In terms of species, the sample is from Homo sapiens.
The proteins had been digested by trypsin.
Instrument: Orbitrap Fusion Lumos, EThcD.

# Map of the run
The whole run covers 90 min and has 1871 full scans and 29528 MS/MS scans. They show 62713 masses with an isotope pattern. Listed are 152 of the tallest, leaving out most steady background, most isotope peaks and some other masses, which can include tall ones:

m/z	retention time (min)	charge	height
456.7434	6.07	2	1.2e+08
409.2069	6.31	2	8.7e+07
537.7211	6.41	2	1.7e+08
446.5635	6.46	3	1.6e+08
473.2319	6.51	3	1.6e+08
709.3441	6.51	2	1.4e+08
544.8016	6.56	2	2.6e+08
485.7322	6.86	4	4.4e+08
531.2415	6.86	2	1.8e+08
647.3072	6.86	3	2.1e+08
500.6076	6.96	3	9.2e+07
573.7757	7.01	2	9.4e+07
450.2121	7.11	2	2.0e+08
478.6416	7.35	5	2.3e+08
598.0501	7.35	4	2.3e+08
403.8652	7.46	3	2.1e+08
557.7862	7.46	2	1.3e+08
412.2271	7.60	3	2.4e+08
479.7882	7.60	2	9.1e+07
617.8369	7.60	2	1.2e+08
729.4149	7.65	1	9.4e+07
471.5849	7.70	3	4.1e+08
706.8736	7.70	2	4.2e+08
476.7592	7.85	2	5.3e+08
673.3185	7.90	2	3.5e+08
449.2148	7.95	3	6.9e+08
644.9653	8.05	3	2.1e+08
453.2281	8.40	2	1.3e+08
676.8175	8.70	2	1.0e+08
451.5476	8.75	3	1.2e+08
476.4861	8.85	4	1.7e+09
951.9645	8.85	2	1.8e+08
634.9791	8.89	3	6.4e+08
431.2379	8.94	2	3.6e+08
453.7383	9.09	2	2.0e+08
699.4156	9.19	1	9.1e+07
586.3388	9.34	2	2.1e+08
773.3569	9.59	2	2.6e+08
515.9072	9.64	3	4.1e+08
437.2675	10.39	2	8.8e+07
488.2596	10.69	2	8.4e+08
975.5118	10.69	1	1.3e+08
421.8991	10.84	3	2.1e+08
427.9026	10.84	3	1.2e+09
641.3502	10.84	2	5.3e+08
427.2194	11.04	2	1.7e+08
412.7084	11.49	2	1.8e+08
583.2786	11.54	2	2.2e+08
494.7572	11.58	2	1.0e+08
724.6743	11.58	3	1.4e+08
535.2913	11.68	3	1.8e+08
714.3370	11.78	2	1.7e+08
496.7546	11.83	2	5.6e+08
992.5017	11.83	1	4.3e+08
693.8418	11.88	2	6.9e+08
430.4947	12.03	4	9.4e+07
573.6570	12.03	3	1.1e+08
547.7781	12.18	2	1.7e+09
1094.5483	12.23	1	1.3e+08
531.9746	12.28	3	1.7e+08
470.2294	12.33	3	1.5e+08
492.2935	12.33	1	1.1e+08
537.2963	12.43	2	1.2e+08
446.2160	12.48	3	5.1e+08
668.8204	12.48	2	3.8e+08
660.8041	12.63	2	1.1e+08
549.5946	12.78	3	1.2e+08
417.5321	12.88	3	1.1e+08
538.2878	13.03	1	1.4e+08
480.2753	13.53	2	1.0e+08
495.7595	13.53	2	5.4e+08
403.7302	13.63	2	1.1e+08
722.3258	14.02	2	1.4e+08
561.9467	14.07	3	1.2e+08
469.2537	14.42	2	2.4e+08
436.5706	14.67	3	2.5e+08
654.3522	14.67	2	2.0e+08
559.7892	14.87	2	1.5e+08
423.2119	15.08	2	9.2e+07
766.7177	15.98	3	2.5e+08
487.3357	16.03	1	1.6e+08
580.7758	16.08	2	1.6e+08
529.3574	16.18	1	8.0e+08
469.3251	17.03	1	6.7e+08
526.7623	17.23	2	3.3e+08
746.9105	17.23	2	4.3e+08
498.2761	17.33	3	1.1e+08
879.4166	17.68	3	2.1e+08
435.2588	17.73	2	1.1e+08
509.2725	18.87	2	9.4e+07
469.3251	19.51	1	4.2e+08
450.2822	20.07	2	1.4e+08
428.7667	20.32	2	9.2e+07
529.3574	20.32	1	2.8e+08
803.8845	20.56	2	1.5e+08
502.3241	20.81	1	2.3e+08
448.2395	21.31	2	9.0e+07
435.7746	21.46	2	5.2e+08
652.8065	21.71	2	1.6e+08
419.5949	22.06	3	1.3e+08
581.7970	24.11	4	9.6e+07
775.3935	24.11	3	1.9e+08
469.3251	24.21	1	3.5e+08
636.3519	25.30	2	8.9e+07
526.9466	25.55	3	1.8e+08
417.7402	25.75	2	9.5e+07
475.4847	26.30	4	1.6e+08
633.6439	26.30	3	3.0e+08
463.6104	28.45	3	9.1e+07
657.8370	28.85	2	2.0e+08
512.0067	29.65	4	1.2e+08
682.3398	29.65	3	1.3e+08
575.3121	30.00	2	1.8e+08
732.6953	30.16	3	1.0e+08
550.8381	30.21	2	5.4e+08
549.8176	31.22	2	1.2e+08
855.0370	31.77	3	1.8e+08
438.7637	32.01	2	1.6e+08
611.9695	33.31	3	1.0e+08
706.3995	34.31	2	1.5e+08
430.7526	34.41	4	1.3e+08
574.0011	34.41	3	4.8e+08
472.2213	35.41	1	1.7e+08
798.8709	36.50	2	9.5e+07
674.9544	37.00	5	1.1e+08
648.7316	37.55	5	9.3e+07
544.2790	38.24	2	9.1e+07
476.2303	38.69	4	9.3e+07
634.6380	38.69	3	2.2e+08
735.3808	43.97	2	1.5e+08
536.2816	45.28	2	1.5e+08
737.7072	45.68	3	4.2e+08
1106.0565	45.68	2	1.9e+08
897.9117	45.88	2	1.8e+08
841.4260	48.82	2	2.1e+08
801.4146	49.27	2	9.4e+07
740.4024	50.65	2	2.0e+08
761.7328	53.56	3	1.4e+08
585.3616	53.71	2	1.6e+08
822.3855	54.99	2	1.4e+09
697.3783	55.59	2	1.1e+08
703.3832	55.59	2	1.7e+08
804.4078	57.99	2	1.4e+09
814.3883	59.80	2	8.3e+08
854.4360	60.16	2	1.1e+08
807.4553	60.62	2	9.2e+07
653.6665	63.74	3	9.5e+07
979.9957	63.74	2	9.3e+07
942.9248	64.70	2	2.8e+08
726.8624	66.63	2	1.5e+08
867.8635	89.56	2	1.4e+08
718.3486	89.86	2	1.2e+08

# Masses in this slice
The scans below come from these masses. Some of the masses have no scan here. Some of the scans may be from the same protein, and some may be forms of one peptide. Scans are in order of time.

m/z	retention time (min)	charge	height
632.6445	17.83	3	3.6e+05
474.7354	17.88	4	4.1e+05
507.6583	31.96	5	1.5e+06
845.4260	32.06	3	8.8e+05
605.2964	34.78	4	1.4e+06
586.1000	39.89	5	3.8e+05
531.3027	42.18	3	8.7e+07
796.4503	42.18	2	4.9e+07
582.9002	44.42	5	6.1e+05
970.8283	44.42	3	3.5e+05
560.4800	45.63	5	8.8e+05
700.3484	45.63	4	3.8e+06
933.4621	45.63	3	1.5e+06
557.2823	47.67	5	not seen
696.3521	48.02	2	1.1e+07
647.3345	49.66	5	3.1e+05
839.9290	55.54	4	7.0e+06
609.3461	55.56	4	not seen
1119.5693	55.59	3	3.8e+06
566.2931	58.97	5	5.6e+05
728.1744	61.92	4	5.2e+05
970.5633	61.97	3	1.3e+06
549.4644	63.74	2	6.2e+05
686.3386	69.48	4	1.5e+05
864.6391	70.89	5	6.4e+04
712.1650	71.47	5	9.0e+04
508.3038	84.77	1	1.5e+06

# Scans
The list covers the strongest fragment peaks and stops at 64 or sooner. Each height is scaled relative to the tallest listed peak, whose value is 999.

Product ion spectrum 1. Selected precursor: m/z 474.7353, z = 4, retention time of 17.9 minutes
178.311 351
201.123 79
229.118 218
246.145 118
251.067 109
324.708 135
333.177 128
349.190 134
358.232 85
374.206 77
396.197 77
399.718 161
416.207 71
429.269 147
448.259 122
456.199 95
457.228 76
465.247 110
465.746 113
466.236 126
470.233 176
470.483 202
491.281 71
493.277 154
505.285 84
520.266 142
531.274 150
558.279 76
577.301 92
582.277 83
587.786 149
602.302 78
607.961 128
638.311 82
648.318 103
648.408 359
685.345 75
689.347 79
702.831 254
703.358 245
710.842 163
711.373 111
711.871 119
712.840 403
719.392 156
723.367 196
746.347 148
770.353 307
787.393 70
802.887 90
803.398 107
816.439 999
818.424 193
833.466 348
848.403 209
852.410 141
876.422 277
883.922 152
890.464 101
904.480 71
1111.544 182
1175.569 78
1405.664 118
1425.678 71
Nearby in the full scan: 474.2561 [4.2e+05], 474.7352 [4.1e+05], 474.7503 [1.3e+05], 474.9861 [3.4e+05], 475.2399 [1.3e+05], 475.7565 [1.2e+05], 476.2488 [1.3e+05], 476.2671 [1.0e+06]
Marked peaks: y9++ (531.274), y12++ +ETE (710.842), z3 +RAK (358.232), z5 +ED (602.302), z10++ (587.786), z11++ +T (638.311), z12++ +E (702.831), z13++ +S (746.347), z14++ +L (802.887), z15++ +F (876.422), c4 (493.277), c6 +ET (723.367), c7 +E (852.410), c9 +KM (1111.544), c11++ +SP (648.318), c12++ +E (712.840), c13++ +D (770.353), c14++ +R (848.403), c15++ +A (883.922), y2-NH3 (201.123), z7+H (787.393), z10+H (1175.569), z12+H (1405.664), b10-H2O++ (582.277), prec-H2O++++ (470.233), prec-NH3++++ (470.483)
Best match: QFLSETEKMSPEDRAK (prob. 0.99)
Source protein: Ubiquitin carboxyl-terminal hydrolase isozyme L1 (UCHL1, P09936)

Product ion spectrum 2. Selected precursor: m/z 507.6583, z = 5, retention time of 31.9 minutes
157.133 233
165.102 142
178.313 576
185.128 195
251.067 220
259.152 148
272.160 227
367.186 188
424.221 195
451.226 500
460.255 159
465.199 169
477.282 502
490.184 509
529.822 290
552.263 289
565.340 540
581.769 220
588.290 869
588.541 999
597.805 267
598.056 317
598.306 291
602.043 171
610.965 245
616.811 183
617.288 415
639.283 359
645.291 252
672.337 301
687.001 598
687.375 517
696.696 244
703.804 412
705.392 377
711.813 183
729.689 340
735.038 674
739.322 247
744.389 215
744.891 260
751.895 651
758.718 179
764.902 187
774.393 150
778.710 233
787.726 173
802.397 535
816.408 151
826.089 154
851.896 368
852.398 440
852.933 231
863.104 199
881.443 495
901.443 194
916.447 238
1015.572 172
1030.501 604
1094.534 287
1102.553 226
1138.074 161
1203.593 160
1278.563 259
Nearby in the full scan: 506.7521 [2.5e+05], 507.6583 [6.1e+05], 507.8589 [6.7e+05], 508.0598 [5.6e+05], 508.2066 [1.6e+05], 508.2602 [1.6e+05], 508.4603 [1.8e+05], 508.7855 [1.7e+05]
Marked peaks: y8++ (424.221), y12++ (711.813), z7 (774.393), z10++ +EW(+15.99)G (581.769), z11++ +D (639.283), z12++ +E (703.804), z13++ +A (739.322), z15++ +KP (851.896), z16+++ +K (610.965), z18+++ +DI (687.001), z19+++ +Q (729.689), z20+++ +F (778.710), z21+++ +L (816.408), b2 +AL (185.128), b4 +FQ (460.255), c4 (477.282), c6 +DI (705.392), c9++ +KKP (529.822), c10++ +A (565.340), c12++ +ED (687.375), c13++ +E (751.895), c14++ +W(+15.99) (852.933), c15++ +G (881.443), c18+++ +KTP (696.696), c20+++ +DA (758.718), c21+++ +M (802.397), y6-NH3 (645.291), z11+H (1278.563), a2 (157.133), z15++ isotope (852.398)
Best match: ALFQDIKKPAEDEW(+15.99)GKTPDAMK (prob. 0.99)
Source protein: Ferritin light chain (FTL, P02792)

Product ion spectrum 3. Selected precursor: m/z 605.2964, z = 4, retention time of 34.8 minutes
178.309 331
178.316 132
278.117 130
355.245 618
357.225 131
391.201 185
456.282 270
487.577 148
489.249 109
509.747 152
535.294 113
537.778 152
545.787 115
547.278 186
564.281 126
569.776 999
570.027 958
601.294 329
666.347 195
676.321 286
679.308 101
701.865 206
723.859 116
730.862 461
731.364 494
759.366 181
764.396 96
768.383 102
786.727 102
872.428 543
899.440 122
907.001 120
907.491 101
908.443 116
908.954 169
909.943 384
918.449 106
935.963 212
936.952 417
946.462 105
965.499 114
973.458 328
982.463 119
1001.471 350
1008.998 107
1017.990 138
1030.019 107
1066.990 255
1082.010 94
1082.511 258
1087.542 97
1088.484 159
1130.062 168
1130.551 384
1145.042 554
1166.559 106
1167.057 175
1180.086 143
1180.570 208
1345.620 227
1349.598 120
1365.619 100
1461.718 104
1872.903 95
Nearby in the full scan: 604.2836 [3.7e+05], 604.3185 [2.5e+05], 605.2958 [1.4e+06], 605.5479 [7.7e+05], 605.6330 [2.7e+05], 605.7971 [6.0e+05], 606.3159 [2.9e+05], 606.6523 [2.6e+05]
Marked peaks: y8++ (545.787), y17++ (946.462), y21+++ (759.366), y21++++ (569.776), z4 (547.278), z5 +E (676.321), z7 +LE (918.449), z8++ +R (537.778), z11++ +AVS (666.347), z12++ +D (723.859), z16++ (909.943), z20++ (1082.010), c7 (601.294), c11 (973.458), c12 +D (1088.484), c15 +AVS (1345.620), c18++ +RLE (872.428), c19 +E (1872.903), c19++ (936.952), c20++ +E (1001.471), c21++ +M (1066.990), c22++ +R (1145.042), y16-H2O++ (908.954), internal-SRL (357.225), y21++++ isotope (570.027)
Best match: AAPEASGTPSSDAVSRLEEEMRK (prob. 0.99)
Source protein: Coronin-1A (CORO1A, P31146)

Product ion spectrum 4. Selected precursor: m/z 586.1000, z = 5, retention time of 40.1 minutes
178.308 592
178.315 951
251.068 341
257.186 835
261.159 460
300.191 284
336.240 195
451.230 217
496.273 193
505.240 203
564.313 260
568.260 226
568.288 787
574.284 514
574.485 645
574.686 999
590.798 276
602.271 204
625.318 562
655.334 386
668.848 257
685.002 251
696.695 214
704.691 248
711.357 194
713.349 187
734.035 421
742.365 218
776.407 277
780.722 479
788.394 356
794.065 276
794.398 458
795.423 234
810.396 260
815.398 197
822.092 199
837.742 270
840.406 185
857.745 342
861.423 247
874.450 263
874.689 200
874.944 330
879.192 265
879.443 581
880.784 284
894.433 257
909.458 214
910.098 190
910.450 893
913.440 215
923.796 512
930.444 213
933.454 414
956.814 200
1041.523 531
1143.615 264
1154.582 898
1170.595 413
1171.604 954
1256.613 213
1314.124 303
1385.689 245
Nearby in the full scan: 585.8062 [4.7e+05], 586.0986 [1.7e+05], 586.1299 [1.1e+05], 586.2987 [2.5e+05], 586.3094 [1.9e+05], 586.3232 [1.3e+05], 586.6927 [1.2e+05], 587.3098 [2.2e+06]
Marked peaks: y3 +FER (451.230), y4 +L (564.313), y7 +GEY (913.440), y10 +AGL (1154.582), y25+++ (933.454), z5 (711.357), z6 +E (840.406), z16++ (874.450), z19+++ +NLH (704.691), b21+++ (734.035), b22+++ +Y (788.394), c5 (602.271), c8 +LTN (930.444), c10++ +LH (590.798), c11++ +R (668.848), c20+++ (696.695), c22+++ +EY (794.065), c24+++ +LF (880.784), c25+++ +E (923.796), b9-NH3++ (505.240), c7-H (815.398), c22+++ isotope (794.398), z16++ isotope (874.944)
Best match: KM(+15.99)GDHLTNLHRLGGPEAGLGEYLFER (prob. 0.99)
Source protein: Ferritin light chain (FTL, P02792)

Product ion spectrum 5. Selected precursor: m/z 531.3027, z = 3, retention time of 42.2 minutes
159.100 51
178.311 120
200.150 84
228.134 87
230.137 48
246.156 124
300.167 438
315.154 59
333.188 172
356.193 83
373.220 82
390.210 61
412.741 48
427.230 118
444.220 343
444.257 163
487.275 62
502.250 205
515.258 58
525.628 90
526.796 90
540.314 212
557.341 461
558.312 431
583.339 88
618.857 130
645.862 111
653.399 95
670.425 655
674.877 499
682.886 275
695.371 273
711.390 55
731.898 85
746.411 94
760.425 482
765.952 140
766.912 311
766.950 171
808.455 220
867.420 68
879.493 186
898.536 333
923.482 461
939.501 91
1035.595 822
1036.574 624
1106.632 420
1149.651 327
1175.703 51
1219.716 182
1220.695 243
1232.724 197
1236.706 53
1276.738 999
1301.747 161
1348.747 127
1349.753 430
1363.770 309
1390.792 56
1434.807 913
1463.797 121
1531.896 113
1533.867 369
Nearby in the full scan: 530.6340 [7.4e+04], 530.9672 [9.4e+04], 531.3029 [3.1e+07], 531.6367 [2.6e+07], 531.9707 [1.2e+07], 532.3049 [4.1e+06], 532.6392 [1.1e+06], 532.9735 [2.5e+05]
Marked peaks: y2 +AR (246.156), y3 +S (333.188), y4 +G (390.210), y7 +HAL (711.390), y8++ +L (412.741), y9 +D (939.501), y10++ +L (526.796), y11++ +L (583.339), y12 +A (1236.706), y12++ (618.857), y13++ +Q (682.886), z1 +R (159.100), z2 +A (230.137), z5 +LGS (487.275), z6 +A (558.312), z7 +H (695.371), z8 +L (808.455), z9 +D (923.482), z10 +L (1036.574), z11 +L (1149.651), z12 +A (1220.695), z13 +Q (1348.747), z13++ (674.877), z14++ +N (731.898), b2 +LN (228.134), b3 +Q (356.193), b4 +A (427.230), b5 +L (540.314), b6 +L (653.399), c3 +LNQ (373.220), c4 +A (444.257), c5 +L (557.341), c6 +L (670.425), c8 +DL (898.536), c9 +H (1035.595), c10 +A (1106.632), c11 +L (1219.716), c12 +G (1276.738), c13 +S (1363.770), c14 +A (1434.807), z13+H (1349.753), z14+H (1463.797), prec-NH3+++ (525.628)
Best match: LNQALLDLHALGSAR (prob. 0.99)
Source protein: Ferritin light chain (FTL, P02792)

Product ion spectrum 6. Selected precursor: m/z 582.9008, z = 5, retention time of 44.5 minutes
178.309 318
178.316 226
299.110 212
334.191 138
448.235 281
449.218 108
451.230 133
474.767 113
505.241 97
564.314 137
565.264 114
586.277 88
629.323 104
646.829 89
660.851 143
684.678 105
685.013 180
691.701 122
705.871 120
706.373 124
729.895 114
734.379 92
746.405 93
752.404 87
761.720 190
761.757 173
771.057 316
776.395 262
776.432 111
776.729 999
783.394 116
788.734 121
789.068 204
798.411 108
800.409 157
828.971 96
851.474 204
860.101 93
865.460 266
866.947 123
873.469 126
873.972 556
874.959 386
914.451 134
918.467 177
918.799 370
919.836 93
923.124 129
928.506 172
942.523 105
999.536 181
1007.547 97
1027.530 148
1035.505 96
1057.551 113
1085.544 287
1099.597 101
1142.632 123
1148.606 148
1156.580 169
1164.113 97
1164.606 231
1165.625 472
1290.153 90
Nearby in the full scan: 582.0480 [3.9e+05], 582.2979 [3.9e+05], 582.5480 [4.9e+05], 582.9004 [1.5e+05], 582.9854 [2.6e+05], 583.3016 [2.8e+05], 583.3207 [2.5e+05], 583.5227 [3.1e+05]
Compared with scan 4, this peptide measures about 16.00 Da lighter. Shared peaks include scan 4's y3 and y4. Shifted by that mass, divided by the ion's charge: that scan's c5 to 586.277, c8 to 914.451, c11++ to 660.851, c22+++ to 788.734, c25+++ to 918.467.
Marked peaks: y3 +FER (451.230), y4 +L (564.314), z23+++ (860.101), c3 +KMG (334.191), c4 +D (449.218), c5 +H (586.277), c7 +LT (800.409), c8 +N (914.451), c9 +L (1027.530), c11++ +HR (660.851), c21+++ (734.379), c22+++ +Y (788.734), c25+++ +LFE (918.467), c22+++ isotope (789.068), c25+++ isotope (918.799)
Best match: KMGDHLTNLHRLGGPEAGLGEYLFER (prob. 0.99)
Source protein: Ferritin light chain (FTL, P02792)

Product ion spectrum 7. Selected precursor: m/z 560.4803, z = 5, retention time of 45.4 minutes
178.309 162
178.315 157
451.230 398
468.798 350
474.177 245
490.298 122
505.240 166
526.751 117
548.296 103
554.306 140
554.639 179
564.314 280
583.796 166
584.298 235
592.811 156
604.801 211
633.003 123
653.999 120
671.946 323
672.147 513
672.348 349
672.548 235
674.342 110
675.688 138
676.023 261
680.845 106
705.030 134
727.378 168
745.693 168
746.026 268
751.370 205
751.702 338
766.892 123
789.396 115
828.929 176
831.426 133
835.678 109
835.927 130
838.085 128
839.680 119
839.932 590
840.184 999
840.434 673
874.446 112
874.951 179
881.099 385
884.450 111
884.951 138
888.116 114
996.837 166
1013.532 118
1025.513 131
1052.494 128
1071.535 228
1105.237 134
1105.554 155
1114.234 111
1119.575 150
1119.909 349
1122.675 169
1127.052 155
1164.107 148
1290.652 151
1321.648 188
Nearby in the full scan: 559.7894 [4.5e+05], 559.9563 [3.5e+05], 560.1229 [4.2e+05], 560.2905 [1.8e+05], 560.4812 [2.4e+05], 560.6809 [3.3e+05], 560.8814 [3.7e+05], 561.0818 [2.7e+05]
Relative to scan 4, the neutral mass is about 128.10 Da lighter. Shared peaks include scan 4's y3, y4 and z16++. Moved by the same mass, divided by the ion's charge: that scan's b22+++ to 745.693 (b21+++ here), c5 to 474.177 (c4 here), c10++ to 526.751 (c9++ here), c11++ to 604.801 (c10++ here), c20+++ to 653.999 (c19+++ here).
Marked peaks: y3 +FER (451.230), y4 +L (564.314), y5 +Y (727.378), y24+++ (884.450), z4 (548.296), z16++ (874.446), b21+++ (745.693), c4 (474.177), c9 (1052.494), c9++ (526.751), c10++ +R (604.801), c14++ (766.892), c19+++ (653.999), c21+++ +EY (751.370), c23+++ +LF (838.085), c24+++ +E (881.099), b21+++ isotope (746.026), c21+++ isotope (751.702), z16++ isotope (874.951)
Best match: M(+15.99)GDHLTNLHRLGGPEAGLGEYLFER (prob. 0.98)
Source protein: Ferritin light chain (FTL, P02792)

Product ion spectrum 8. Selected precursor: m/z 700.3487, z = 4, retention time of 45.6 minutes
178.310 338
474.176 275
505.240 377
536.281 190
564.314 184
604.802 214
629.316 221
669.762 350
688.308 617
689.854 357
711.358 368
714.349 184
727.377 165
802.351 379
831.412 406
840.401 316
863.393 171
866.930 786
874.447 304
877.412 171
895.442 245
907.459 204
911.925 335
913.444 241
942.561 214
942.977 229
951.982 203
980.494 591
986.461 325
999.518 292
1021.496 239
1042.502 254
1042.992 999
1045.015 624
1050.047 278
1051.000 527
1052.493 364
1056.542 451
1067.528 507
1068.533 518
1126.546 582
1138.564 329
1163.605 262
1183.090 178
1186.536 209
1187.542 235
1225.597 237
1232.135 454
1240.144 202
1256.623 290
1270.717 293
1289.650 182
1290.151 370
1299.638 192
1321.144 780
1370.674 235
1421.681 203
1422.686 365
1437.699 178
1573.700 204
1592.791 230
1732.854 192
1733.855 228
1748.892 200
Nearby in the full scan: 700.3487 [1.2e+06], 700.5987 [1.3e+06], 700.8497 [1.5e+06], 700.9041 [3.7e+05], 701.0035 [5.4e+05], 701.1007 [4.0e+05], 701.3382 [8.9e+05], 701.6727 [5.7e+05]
Same neutral mass as scan 7, in a different charge state and at about the same time. The peaks in common include scan 7's c4, c9, c10++, y4, y5 and z16++.
Marked peaks: y4 (564.314), y5 +Y (727.377), y7 +GE (913.444), y13 (1437.699), y22++ (1240.144), z5 (711.358), z6 +E (840.401), z9 +GLG (1067.528), z10 +A (1138.564), z13 +GPE (1421.681), z16++ +RLG (874.447), z17++ +H (942.977), z18++ +L (999.518), z19++ +N (1056.542), z21++ +LT (1163.605), z22++ +H (1232.135), z23++ +D (1289.650), b18+++ (629.316), c4 (474.176), c6 +LT (688.308), c7 +N (802.351), c9 +LH (1052.493), c10++ +R (604.802), c12++ +LG (689.854), c15++ +GPE (831.412), c16 +A (1732.854), c16++ (866.930), c17++ +G (895.442), c18++ +L (951.982), c19++ +G (980.494), c20++ +E (1045.015), c21++ +Y (1126.546), c22++ +L (1183.090), c23++ +F (1256.623), c24++ +E (1321.144), z9+H (1068.533), z13+H (1422.686), z15+H (1592.791), z16+H (1748.892), z23++ isotope (1290.151), c16 isotope (1733.855)
Best match: M(+15.99)GDHLTNLHRLGGPEAGLGEYLFER (prob. 0.99)
Source protein: Ferritin light chain (FTL, P02792)

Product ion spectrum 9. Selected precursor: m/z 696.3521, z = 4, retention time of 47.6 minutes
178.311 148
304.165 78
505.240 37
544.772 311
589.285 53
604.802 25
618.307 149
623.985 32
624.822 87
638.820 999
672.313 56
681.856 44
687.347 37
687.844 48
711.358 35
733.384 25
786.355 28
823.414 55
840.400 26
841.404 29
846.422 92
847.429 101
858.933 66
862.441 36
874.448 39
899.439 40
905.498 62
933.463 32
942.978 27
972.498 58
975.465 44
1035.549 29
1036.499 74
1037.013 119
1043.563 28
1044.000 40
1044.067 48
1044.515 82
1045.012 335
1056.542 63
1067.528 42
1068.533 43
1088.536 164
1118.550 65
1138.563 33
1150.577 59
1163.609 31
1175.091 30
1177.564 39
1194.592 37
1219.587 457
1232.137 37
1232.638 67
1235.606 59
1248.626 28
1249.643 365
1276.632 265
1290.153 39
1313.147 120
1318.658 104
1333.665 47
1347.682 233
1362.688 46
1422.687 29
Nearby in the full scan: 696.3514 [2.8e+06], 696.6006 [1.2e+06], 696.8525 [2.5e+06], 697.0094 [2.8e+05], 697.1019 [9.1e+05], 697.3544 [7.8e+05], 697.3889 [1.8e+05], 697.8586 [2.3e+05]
Compared with scan 8, the neutral mass is about 15.99 Da lighter. Shared peaks include that scan's z6, z9, z10, z16++, z17++, z19++, z21++ and z22++. Shifted by that mass, divided by the ion's charge: scan 8's b18+++ to 623.985, c6 to 672.313, c7 to 786.355, c9 to 1036.499, c12++ to 681.856.
Marked peaks: y2 +ER (304.165), z5 (711.358), z6 +E (840.400), z9 +GLG (1067.528), z10 +A (1138.563), z16++ (874.448), z17++ +H (942.978), z19++ +NL (1056.542), z21++ +LT (1163.609), z22++ +H (1232.137), b18+++ (623.985), c6 (672.313), c7 +N (786.355), c8 +L (899.439), c9 +H (1036.499), c12++ +RLG (681.856), c15++ +GPE (823.414), c16++ +A (858.933), c19++ +GLG (972.498), c20++ +E (1037.013), c21++ +Y (1118.550), c22++ +L (1175.091), c23++ +F (1248.626), c24++ +E (1313.147), z6+H (841.404), z9+H (1068.533), z13+H (1422.687), z22++ isotope (1232.638)
Best match: MGDHLTNLHRLGGPEAGLGEYLFER (prob. 0.99)
Source protein: Ferritin light chain (FTL, P02792)
Apparently also in the isolation window: GVFPENFTERVP, charge 2, m/z 696.35; its peaks: y7 (862.441), y9 (1088.536), b10 (1177.564), y10 (1235.606), b11 (1276.632)

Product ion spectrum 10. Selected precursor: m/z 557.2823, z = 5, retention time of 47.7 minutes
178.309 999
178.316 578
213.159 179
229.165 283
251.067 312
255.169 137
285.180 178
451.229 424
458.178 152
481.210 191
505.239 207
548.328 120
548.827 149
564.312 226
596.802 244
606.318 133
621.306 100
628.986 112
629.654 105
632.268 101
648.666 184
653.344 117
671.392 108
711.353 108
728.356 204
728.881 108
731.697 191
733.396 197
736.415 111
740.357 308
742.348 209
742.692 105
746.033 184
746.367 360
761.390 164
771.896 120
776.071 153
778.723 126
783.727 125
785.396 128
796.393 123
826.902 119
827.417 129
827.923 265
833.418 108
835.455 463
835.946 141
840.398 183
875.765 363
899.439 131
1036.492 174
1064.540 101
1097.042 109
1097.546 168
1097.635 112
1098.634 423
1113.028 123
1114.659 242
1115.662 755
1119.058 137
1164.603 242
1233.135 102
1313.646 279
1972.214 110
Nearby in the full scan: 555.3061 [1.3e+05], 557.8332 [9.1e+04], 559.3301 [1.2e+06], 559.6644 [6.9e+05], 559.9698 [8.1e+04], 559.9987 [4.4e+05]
The same neutral mass as scan 9, at another charge and at about the same time. Shared peaks include scan 9's c8, c9, z5 and z6.
Marked peaks: y3 +FER (451.229), y4 +L (564.312), y19++ (1064.540), z5 (711.353), z6 +E (840.398), z15++ (796.393), z17+++ +HR (628.986), z21+++ (776.071), b21+++ (740.357), c4 (458.178), c8 (899.439), c9 +H (1036.492), c10++ +R (596.802), c11++ +L (653.344), c18+++ (629.654), c19+++ +G (648.666), c21+++ +EY (746.033), c22+++ +L (783.727), c24+++ +FE (875.765), c21+++ isotope (746.367)
Best match: MGDHLTNLHRLGGPEAGLGEYLFER (prob. 0.98)
Source protein: Ferritin light chain (FTL, P02792)

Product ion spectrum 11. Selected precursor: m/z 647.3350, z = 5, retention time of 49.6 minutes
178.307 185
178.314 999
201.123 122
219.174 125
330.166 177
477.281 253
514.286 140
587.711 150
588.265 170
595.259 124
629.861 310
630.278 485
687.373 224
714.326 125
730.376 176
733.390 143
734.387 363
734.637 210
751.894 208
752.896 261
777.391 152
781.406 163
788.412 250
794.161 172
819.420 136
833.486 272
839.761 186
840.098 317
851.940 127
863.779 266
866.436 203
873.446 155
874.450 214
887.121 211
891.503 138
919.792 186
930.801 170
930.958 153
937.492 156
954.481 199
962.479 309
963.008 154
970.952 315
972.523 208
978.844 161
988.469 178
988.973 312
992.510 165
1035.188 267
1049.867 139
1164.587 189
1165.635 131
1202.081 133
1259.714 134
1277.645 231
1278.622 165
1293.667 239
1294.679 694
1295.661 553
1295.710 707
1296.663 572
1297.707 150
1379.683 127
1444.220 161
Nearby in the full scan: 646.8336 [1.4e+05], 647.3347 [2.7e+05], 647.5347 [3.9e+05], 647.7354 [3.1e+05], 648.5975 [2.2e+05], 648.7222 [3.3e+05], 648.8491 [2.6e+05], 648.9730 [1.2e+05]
Against scan 2, this peptide measures about 698.38 Da heavier. The peaks in common include that scan's c4, c12++ and c13++. Shifted by that mass, divided by the ion's charge: scan 2's c21+++ to 1035.188 (c28+++ here), z10++ to 930.958 (z17++ here), z11++ to 988.469 (z18++ here), z18+++ to 919.792 (z25+++ here), z19+++ to 962.479 (z26+++ here).
Marked peaks: y7 (733.390), y14++ (752.896), y15++ +G (781.406), y16++ +W (874.450), z16++ (866.436), z17++ +E (930.958), z18++ +D (988.469), z25+++ (919.792), z26+++ +Q (962.479), c4 (477.281), c7 +DIK (833.486), c11++ (629.861), c12++ +D (687.373), c13++ +E (751.894), c15++ +WG (873.446), c16++ +K (937.492), c22+++ (839.761), c24+++ +AA (887.121), c25+++ +M (930.801), c26+++ +A (954.481), c28+++ +LE (1035.188), c22+++ isotope (840.098), z18++ isotope (988.973)
Best match: ALFQDIKKPAEDEWGKTPDAMKAAMALEK (prob. 0.99)
Source protein: Ferritin light chain (FTL, P02792)

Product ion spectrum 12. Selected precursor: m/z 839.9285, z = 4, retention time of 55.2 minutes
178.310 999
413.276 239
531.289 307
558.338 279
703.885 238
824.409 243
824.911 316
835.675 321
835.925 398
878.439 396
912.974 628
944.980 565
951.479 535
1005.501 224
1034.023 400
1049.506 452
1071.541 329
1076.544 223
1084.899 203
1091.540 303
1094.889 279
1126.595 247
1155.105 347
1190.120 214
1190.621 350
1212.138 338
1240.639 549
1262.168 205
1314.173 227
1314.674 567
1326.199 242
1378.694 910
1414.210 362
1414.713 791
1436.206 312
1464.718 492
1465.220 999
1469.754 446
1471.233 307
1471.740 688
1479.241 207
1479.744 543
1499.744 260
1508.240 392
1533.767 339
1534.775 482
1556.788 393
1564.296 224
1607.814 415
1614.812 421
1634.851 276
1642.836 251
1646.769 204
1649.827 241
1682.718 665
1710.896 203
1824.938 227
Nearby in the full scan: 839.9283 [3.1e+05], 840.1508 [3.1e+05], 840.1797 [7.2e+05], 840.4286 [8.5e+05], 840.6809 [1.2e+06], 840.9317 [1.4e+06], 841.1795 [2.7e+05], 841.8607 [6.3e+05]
Marked peaks: y9 (951.479), y28++ (1479.241), y29+++ +G (1005.501), y30++ +I (1564.296), y31++ +T (1614.812), z8 (878.439), z14 (1533.767), z15++ +N (824.409), z18++ +AVA (944.980), z21++ +LIH (1126.595), z22++ +G (1155.105), z24++ +TI (1262.168), z27++ +SC(+57.02)G (1414.210), z28++ +N (1471.233), z31+++ +TIG (1071.541), c5 (531.289), c10 (1049.506), c14 (1469.754), c17 +AVA (1710.896), c18 +N (1824.938), c18++ (912.974), c20++ +NQ (1034.023), c21++ +D (1091.540), c23++ +KL (1212.138), c24++ +G (1240.639), c25++ +F (1314.173), c27++ +ED (1436.206), c28++ +G (1464.718), c29++ +S (1508.240), c31+++ +VL (1076.544), z14+H (1534.775), prec-NH3++++ (835.675), z15++ isotope (824.911), prec-NH3++++ isotope (835.925), c25++ isotope (1314.674), z27++ isotope (1414.713), c28++ isotope (1465.220), z28++ isotope (1471.740), y28++ isotope (1479.744)
Best match: QTIGNSC(+57.02)GTIGLIHAVANNQDKLGFEDGSVLK (prob. 0.99)
Source protein: Ubiquitin carboxyl-terminal hydrolase isozyme L1 (UCHL1, P09936)

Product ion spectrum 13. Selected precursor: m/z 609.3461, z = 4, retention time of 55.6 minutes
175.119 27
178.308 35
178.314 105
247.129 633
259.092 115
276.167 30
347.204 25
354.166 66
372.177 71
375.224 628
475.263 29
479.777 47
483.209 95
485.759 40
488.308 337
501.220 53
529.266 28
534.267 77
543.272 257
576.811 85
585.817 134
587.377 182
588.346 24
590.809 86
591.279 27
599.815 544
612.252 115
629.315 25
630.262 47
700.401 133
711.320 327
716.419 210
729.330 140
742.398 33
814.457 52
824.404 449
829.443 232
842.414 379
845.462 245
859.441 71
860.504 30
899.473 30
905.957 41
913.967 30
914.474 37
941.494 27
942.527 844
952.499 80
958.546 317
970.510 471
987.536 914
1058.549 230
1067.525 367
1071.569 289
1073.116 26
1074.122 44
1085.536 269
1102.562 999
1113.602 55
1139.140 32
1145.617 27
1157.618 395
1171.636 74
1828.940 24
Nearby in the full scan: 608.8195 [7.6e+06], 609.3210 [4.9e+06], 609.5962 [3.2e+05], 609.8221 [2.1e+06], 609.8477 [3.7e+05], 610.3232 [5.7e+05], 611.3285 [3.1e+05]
Marked peaks: y1 +R (175.119), z20++ (1073.116), c5 (475.263), c8 +EKK (860.504), c13++ (700.401), c15++ +LD (814.457), c22++ (1139.140)
Best match: AAMALEKKLNQALLDLHALGSAR (prob. 0.90)
Source protein: Ferritin light chain (FTL, P02792)
Apparently also in the isolation window: EELEEVIKDI, charge 2, m/z 608.82; its peaks: y2 (247.129), b2 (259.092), b3 (372.177), y3 (375.224), y4 (488.308), b4 (501.220), y5 (587.377), b5 (630.262), y6 (716.419), b6 (729.330), b7 (842.414), y7 (845.462), y8 (958.546), b8 (970.510), b9 (1085.536)

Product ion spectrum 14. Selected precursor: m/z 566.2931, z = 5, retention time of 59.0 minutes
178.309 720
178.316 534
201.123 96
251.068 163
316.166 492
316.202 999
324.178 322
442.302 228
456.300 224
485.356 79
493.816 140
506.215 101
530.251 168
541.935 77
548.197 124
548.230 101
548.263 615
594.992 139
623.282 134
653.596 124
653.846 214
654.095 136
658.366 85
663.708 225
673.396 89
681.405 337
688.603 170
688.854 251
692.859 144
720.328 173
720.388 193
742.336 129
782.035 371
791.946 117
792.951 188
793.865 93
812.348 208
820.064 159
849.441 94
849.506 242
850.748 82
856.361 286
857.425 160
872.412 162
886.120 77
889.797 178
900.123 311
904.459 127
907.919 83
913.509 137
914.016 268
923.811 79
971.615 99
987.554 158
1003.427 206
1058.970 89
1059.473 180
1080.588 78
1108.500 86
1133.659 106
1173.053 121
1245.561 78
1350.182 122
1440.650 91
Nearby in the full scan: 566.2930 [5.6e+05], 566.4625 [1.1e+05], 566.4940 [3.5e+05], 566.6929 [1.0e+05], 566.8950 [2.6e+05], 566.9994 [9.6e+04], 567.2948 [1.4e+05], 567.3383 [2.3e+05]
Marked peaks: y8++ (493.816), y11++ +FLD (681.405), y16+++ (663.708), z4 (485.356), z11++ (673.396), z15++ (913.509), z16+++ +F (658.366), c7 (856.361), c8 +F (1003.427), c10 +LE (1245.561), c10++ (623.282), c12++ +TH (742.336), c14++ +FL (872.412), c17++ +DEE (1058.970), c18++ +V (1108.500), c19+++ +K (782.035), c21+++ +LI (857.425), c22+++ +K (900.123), y13-NH3++ (791.946), z8+H (971.615), z15++ isotope (914.016), c17++ isotope (1059.473)
Best match: TDPHLC(+57.02)DFLETHFLDEEVKLIKK (prob. 0.99)
Source protein: Ferritin light chain (FTL, P02792)

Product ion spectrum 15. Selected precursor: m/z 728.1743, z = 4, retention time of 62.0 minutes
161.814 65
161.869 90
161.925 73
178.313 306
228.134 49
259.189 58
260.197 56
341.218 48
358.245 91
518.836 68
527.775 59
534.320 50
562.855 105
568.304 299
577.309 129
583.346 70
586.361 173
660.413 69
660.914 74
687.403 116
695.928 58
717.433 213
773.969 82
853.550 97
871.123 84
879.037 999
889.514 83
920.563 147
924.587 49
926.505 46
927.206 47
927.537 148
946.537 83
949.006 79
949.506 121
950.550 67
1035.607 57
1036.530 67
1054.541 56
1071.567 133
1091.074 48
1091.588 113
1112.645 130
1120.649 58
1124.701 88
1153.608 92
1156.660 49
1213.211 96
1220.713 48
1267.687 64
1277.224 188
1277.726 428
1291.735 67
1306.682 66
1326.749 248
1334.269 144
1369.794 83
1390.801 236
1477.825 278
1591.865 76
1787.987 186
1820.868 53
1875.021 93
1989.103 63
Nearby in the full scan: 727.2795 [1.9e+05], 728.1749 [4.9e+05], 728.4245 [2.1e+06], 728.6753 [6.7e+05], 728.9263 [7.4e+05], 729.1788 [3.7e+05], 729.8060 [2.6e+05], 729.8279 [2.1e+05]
Marked peaks: y15++ (773.969), y17++ +PL (879.037), y17+++ (586.361), y22++ (1120.649), y24++ +IS (1220.713), z2 +KK (259.189), z10++ (518.836), z13++ +VPS (660.413), z14++ +N (717.433), z18++ (920.563), z20++ +ET (1035.607), z22++ +GP (1112.645), z25++ +EIS (1277.224), z26+++ +L (889.514), z27+++ +L (927.206), b2 +NL (228.134), b3 +L (341.218), b5 +EI (583.346), b10 (1054.541), b11 +V (1153.608), c3 +NLL (358.245), c6 +EIS (687.403), c10 (1071.567), c12 +VP (1267.687), c14 +LP (1477.825), c15 +N (1591.865), c17 +VP (1787.987), c18 +S (1875.021), c26++ (1326.749), c27++ +K (1390.801), c27+++ (927.537), z2+H (260.197), z8+H (853.550), z9+H (924.587), z11+H (1124.701), b10-H2O (1036.530), z13++ isotope (660.914), z25++ isotope (1277.726)
Best match: NLLEISGPETVPLPNVPSIALPSKPAKK (prob. 0.99)
Source protein: Charged multivesicular body protein 4b (CHMP4B, Q9H444)

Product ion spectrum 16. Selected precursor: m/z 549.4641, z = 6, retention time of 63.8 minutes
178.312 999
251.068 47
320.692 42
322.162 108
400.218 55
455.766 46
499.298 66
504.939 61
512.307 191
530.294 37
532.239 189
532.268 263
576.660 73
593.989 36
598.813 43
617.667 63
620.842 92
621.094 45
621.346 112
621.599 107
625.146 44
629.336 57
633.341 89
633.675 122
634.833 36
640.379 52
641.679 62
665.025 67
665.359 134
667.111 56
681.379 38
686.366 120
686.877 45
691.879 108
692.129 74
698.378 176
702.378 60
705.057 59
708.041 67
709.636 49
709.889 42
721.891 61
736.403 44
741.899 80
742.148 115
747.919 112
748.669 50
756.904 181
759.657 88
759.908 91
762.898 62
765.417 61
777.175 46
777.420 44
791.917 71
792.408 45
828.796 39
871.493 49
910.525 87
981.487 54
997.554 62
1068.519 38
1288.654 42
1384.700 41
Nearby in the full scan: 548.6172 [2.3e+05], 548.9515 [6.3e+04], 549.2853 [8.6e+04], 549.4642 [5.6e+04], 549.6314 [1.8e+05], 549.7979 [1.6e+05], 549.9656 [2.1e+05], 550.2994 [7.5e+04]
Marked peaks: no assignments
Best match: no peptide assigned

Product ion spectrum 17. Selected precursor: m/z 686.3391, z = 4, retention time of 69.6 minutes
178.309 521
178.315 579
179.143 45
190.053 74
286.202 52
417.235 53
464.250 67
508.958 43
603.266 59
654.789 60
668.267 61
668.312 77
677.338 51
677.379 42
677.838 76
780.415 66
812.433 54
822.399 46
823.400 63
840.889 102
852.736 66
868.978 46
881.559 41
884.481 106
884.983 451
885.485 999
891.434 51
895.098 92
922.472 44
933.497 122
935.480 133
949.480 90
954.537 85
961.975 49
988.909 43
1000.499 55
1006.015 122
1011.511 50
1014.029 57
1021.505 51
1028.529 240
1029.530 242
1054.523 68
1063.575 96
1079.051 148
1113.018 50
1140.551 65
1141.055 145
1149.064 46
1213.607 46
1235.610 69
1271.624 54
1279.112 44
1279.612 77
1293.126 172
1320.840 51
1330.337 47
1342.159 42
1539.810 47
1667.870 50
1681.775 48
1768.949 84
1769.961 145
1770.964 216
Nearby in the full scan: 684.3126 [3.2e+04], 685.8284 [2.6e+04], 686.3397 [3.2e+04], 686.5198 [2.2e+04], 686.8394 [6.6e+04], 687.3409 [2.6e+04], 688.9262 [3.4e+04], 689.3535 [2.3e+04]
Marked peaks: y5 (603.266), y11++ (654.789), z14++ (840.889), z18++ (1054.523), z20++ +DG (1140.551), z22+++ +FE (852.736), c4 (464.250), c8 (822.399), c9 +L (935.480), c10 +K (1063.575), c15 (1667.870), c17++ +TE (949.480), c19++ +KM (1079.051), c22++ +SPE (1235.610), c23++ +D (1293.126), z14+H (1681.775), b10-H2O (1028.529), b10-NH3 (1029.530), z20++ isotope (1141.055)
Best match: LGFEDGSVLKQFLSETEKMSPEDR (prob. 0.99)
Source protein: Ubiquitin carboxyl-terminal hydrolase isozyme L1 (UCHL1, P09936)

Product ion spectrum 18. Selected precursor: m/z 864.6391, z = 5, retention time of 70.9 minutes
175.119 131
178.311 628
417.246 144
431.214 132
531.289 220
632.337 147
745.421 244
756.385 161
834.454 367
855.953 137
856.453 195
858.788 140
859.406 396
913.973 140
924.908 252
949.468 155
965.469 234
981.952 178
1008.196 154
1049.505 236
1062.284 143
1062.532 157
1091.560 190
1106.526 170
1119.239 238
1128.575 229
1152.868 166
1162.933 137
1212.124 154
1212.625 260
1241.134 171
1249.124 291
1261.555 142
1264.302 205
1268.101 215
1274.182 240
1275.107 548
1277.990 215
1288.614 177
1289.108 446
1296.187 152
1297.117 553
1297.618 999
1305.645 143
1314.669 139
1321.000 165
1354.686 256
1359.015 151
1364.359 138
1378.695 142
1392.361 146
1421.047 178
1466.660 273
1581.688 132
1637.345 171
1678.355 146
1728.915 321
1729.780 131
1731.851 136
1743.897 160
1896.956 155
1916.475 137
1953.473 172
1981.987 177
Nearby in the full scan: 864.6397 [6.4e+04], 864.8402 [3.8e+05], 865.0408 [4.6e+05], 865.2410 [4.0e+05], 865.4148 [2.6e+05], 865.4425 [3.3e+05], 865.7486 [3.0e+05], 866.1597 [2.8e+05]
Against scan 12, the neutral mass is about 962.47 Da heavier. The peaks in common include that scan's c5, c10 and c23++. Shifted by that mass, divided by the ion's charge: that scan's z31+++ to 1392.361 (z39+++ here).
Marked peaks: z8 (965.469), z17++ (949.468), z37+++ (1321.000), z39+++ +TI (1392.361), c4 (417.246), c5 +N (531.289), c10 (1049.505), c11 +G (1106.526), c17++ (855.953), c23++ (1212.124), c26++ +GFE (1378.695), c32++ (1678.355), c32+++ (1119.239), c17++ isotope (856.453), c23++ isotope (1212.625)
Best match: QTIGNSC(+57.02)GTIGLIHAVANNQDKLGFEDGSVLKQFLSETEK (prob. 0.90)
Source protein: Ubiquitin carboxyl-terminal hydrolase isozyme L1 (UCHL1, P09936)

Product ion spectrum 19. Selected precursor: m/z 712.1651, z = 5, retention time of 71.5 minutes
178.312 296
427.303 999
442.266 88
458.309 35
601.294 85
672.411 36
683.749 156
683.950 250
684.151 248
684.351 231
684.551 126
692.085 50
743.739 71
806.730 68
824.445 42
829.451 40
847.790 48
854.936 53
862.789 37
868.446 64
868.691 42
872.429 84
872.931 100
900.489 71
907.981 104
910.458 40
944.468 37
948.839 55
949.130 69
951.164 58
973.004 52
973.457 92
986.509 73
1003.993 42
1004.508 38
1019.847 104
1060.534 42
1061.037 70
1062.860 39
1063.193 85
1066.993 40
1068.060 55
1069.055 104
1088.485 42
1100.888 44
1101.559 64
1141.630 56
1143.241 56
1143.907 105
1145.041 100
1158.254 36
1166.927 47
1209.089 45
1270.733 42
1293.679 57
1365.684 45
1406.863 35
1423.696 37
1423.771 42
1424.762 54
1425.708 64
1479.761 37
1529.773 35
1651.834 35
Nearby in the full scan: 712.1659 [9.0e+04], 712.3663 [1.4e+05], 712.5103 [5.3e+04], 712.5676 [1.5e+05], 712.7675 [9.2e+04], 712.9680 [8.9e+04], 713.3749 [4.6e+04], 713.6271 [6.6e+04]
Relative to scan 3, this peptide measures about 1138.63 Da heavier. Recurring here: scan 3's c7, c11, c12, c18++, c21++ and c22++.
Marked peaks: y18+++ (743.739), y31^5 (683.749), z7 (829.451), z8 +A (900.489), z10 +LQ (1141.630), z15++ (907.981), z26+++ (986.509), c7 (601.294), c11 (973.457), c12 +D (1088.485), c18++ (872.429), c21++ +EEM (1066.993), c22++ +R (1145.041), c23++ +K (1209.089), c26+++ +LQA (910.458), c29+++ +TVQ (1019.847), c30+++ +E (1062.860), c32+++ +LQ (1143.241), z11+H (1270.733), y31^5 isotope (683.950), y31^5 2nd isotope (684.151), y31^5 3rd isotope (684.351), c18++ isotope (872.931), c30+++ isotope (1063.193)
Best match: AAPEASGTPSSDAVSRLEEEMRKLQATVQELQK (prob. 0.90)
Source protein: Coronin-1A (CORO1A, P31146)

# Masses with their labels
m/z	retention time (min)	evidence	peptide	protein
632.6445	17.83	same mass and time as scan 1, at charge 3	QFLSETEKMSPEDRAK	UCHL1
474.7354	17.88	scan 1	QFLSETEKMSPEDRAK	UCHL1
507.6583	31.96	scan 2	ALFQDIKKPAEDEW(+15.99)GKTPDAMK	FTL
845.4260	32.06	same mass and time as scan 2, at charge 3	ALFQDIKKPAEDEW(+15.99)GKTPDAMK	FTL
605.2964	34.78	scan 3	AAPEASGTPSSDAVSRLEEEMRK	CORO1A
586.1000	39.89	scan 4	KM(+15.99)GDHLTNLHRLGGPEAGLGEYLFER	FTL
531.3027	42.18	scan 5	LNQALLDLHALGSAR	FTL
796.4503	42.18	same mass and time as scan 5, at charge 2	LNQALLDLHALGSAR	FTL
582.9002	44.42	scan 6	KMGDHLTNLHRLGGPEAGLGEYLFER	FTL
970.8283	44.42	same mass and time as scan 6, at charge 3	KMGDHLTNLHRLGGPEAGLGEYLFER	FTL
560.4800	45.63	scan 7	M(+15.99)GDHLTNLHRLGGPEAGLGEYLFER	FTL
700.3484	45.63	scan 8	M(+15.99)GDHLTNLHRLGGPEAGLGEYLFER	FTL
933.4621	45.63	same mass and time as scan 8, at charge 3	M(+15.99)GDHLTNLHRLGGPEAGLGEYLFER	FTL
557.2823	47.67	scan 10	MGDHLTNLHRLGGPEAGLGEYLFER	FTL
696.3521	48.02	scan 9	MGDHLTNLHRLGGPEAGLGEYLFER	FTL
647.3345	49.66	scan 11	ALFQDIKKPAEDEWGKTPDAMKAAMALEK	FTL
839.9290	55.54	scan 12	QTIGNSC(+57.02)GTIGLIHAVANNQDKLGFEDGSVLK	UCHL1
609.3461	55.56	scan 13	AAMALEKKLNQALLDLHALGSAR	FTL
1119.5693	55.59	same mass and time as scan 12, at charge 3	QTIGNSC(+57.02)GTIGLIHAVANNQDKLGFEDGSVLK	UCHL1
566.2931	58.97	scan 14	TDPHLC(+57.02)DFLETHFLDEEVKLIKK	FTL
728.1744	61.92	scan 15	NLLEISGPETVPLPNVPSIALPSKPAKK	CHMP4B
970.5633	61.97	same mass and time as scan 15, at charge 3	NLLEISGPETVPLPNVPSIALPSKPAKK	CHMP4B
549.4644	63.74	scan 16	unknown	-
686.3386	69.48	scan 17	LGFEDGSVLKQFLSETEKMSPEDR	UCHL1
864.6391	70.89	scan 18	QTIGNSC(+57.02)GTIGLIHAVANNQDKLGFEDGSVLKQFLSETEK	UCHL1
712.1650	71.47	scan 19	AAPEASGTPSSDAVSRLEEEMRKLQATVQELQK	CORO1A
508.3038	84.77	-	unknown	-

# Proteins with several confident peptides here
- Scans 1, 12, 17 and 18: 4 peptides of Ubiquitin carboxyl-terminal hydrolase isozyme L1 (UCHL1, P09936). These scans cover residues 84-131 of its 223 residues.
- Scans 2, 4, 5, 6, 7, 8, 9, 10, 11, 13 and 14: 7 peptides of Ferritin light chain (FTL, P02792). These scans cover residues 77-169 of its 175 residues.
- Scans 3 and 19: 2 peptides of Coronin-1A (CORO1A, P31146). These scans cover residues 417-449 of its 461 residues.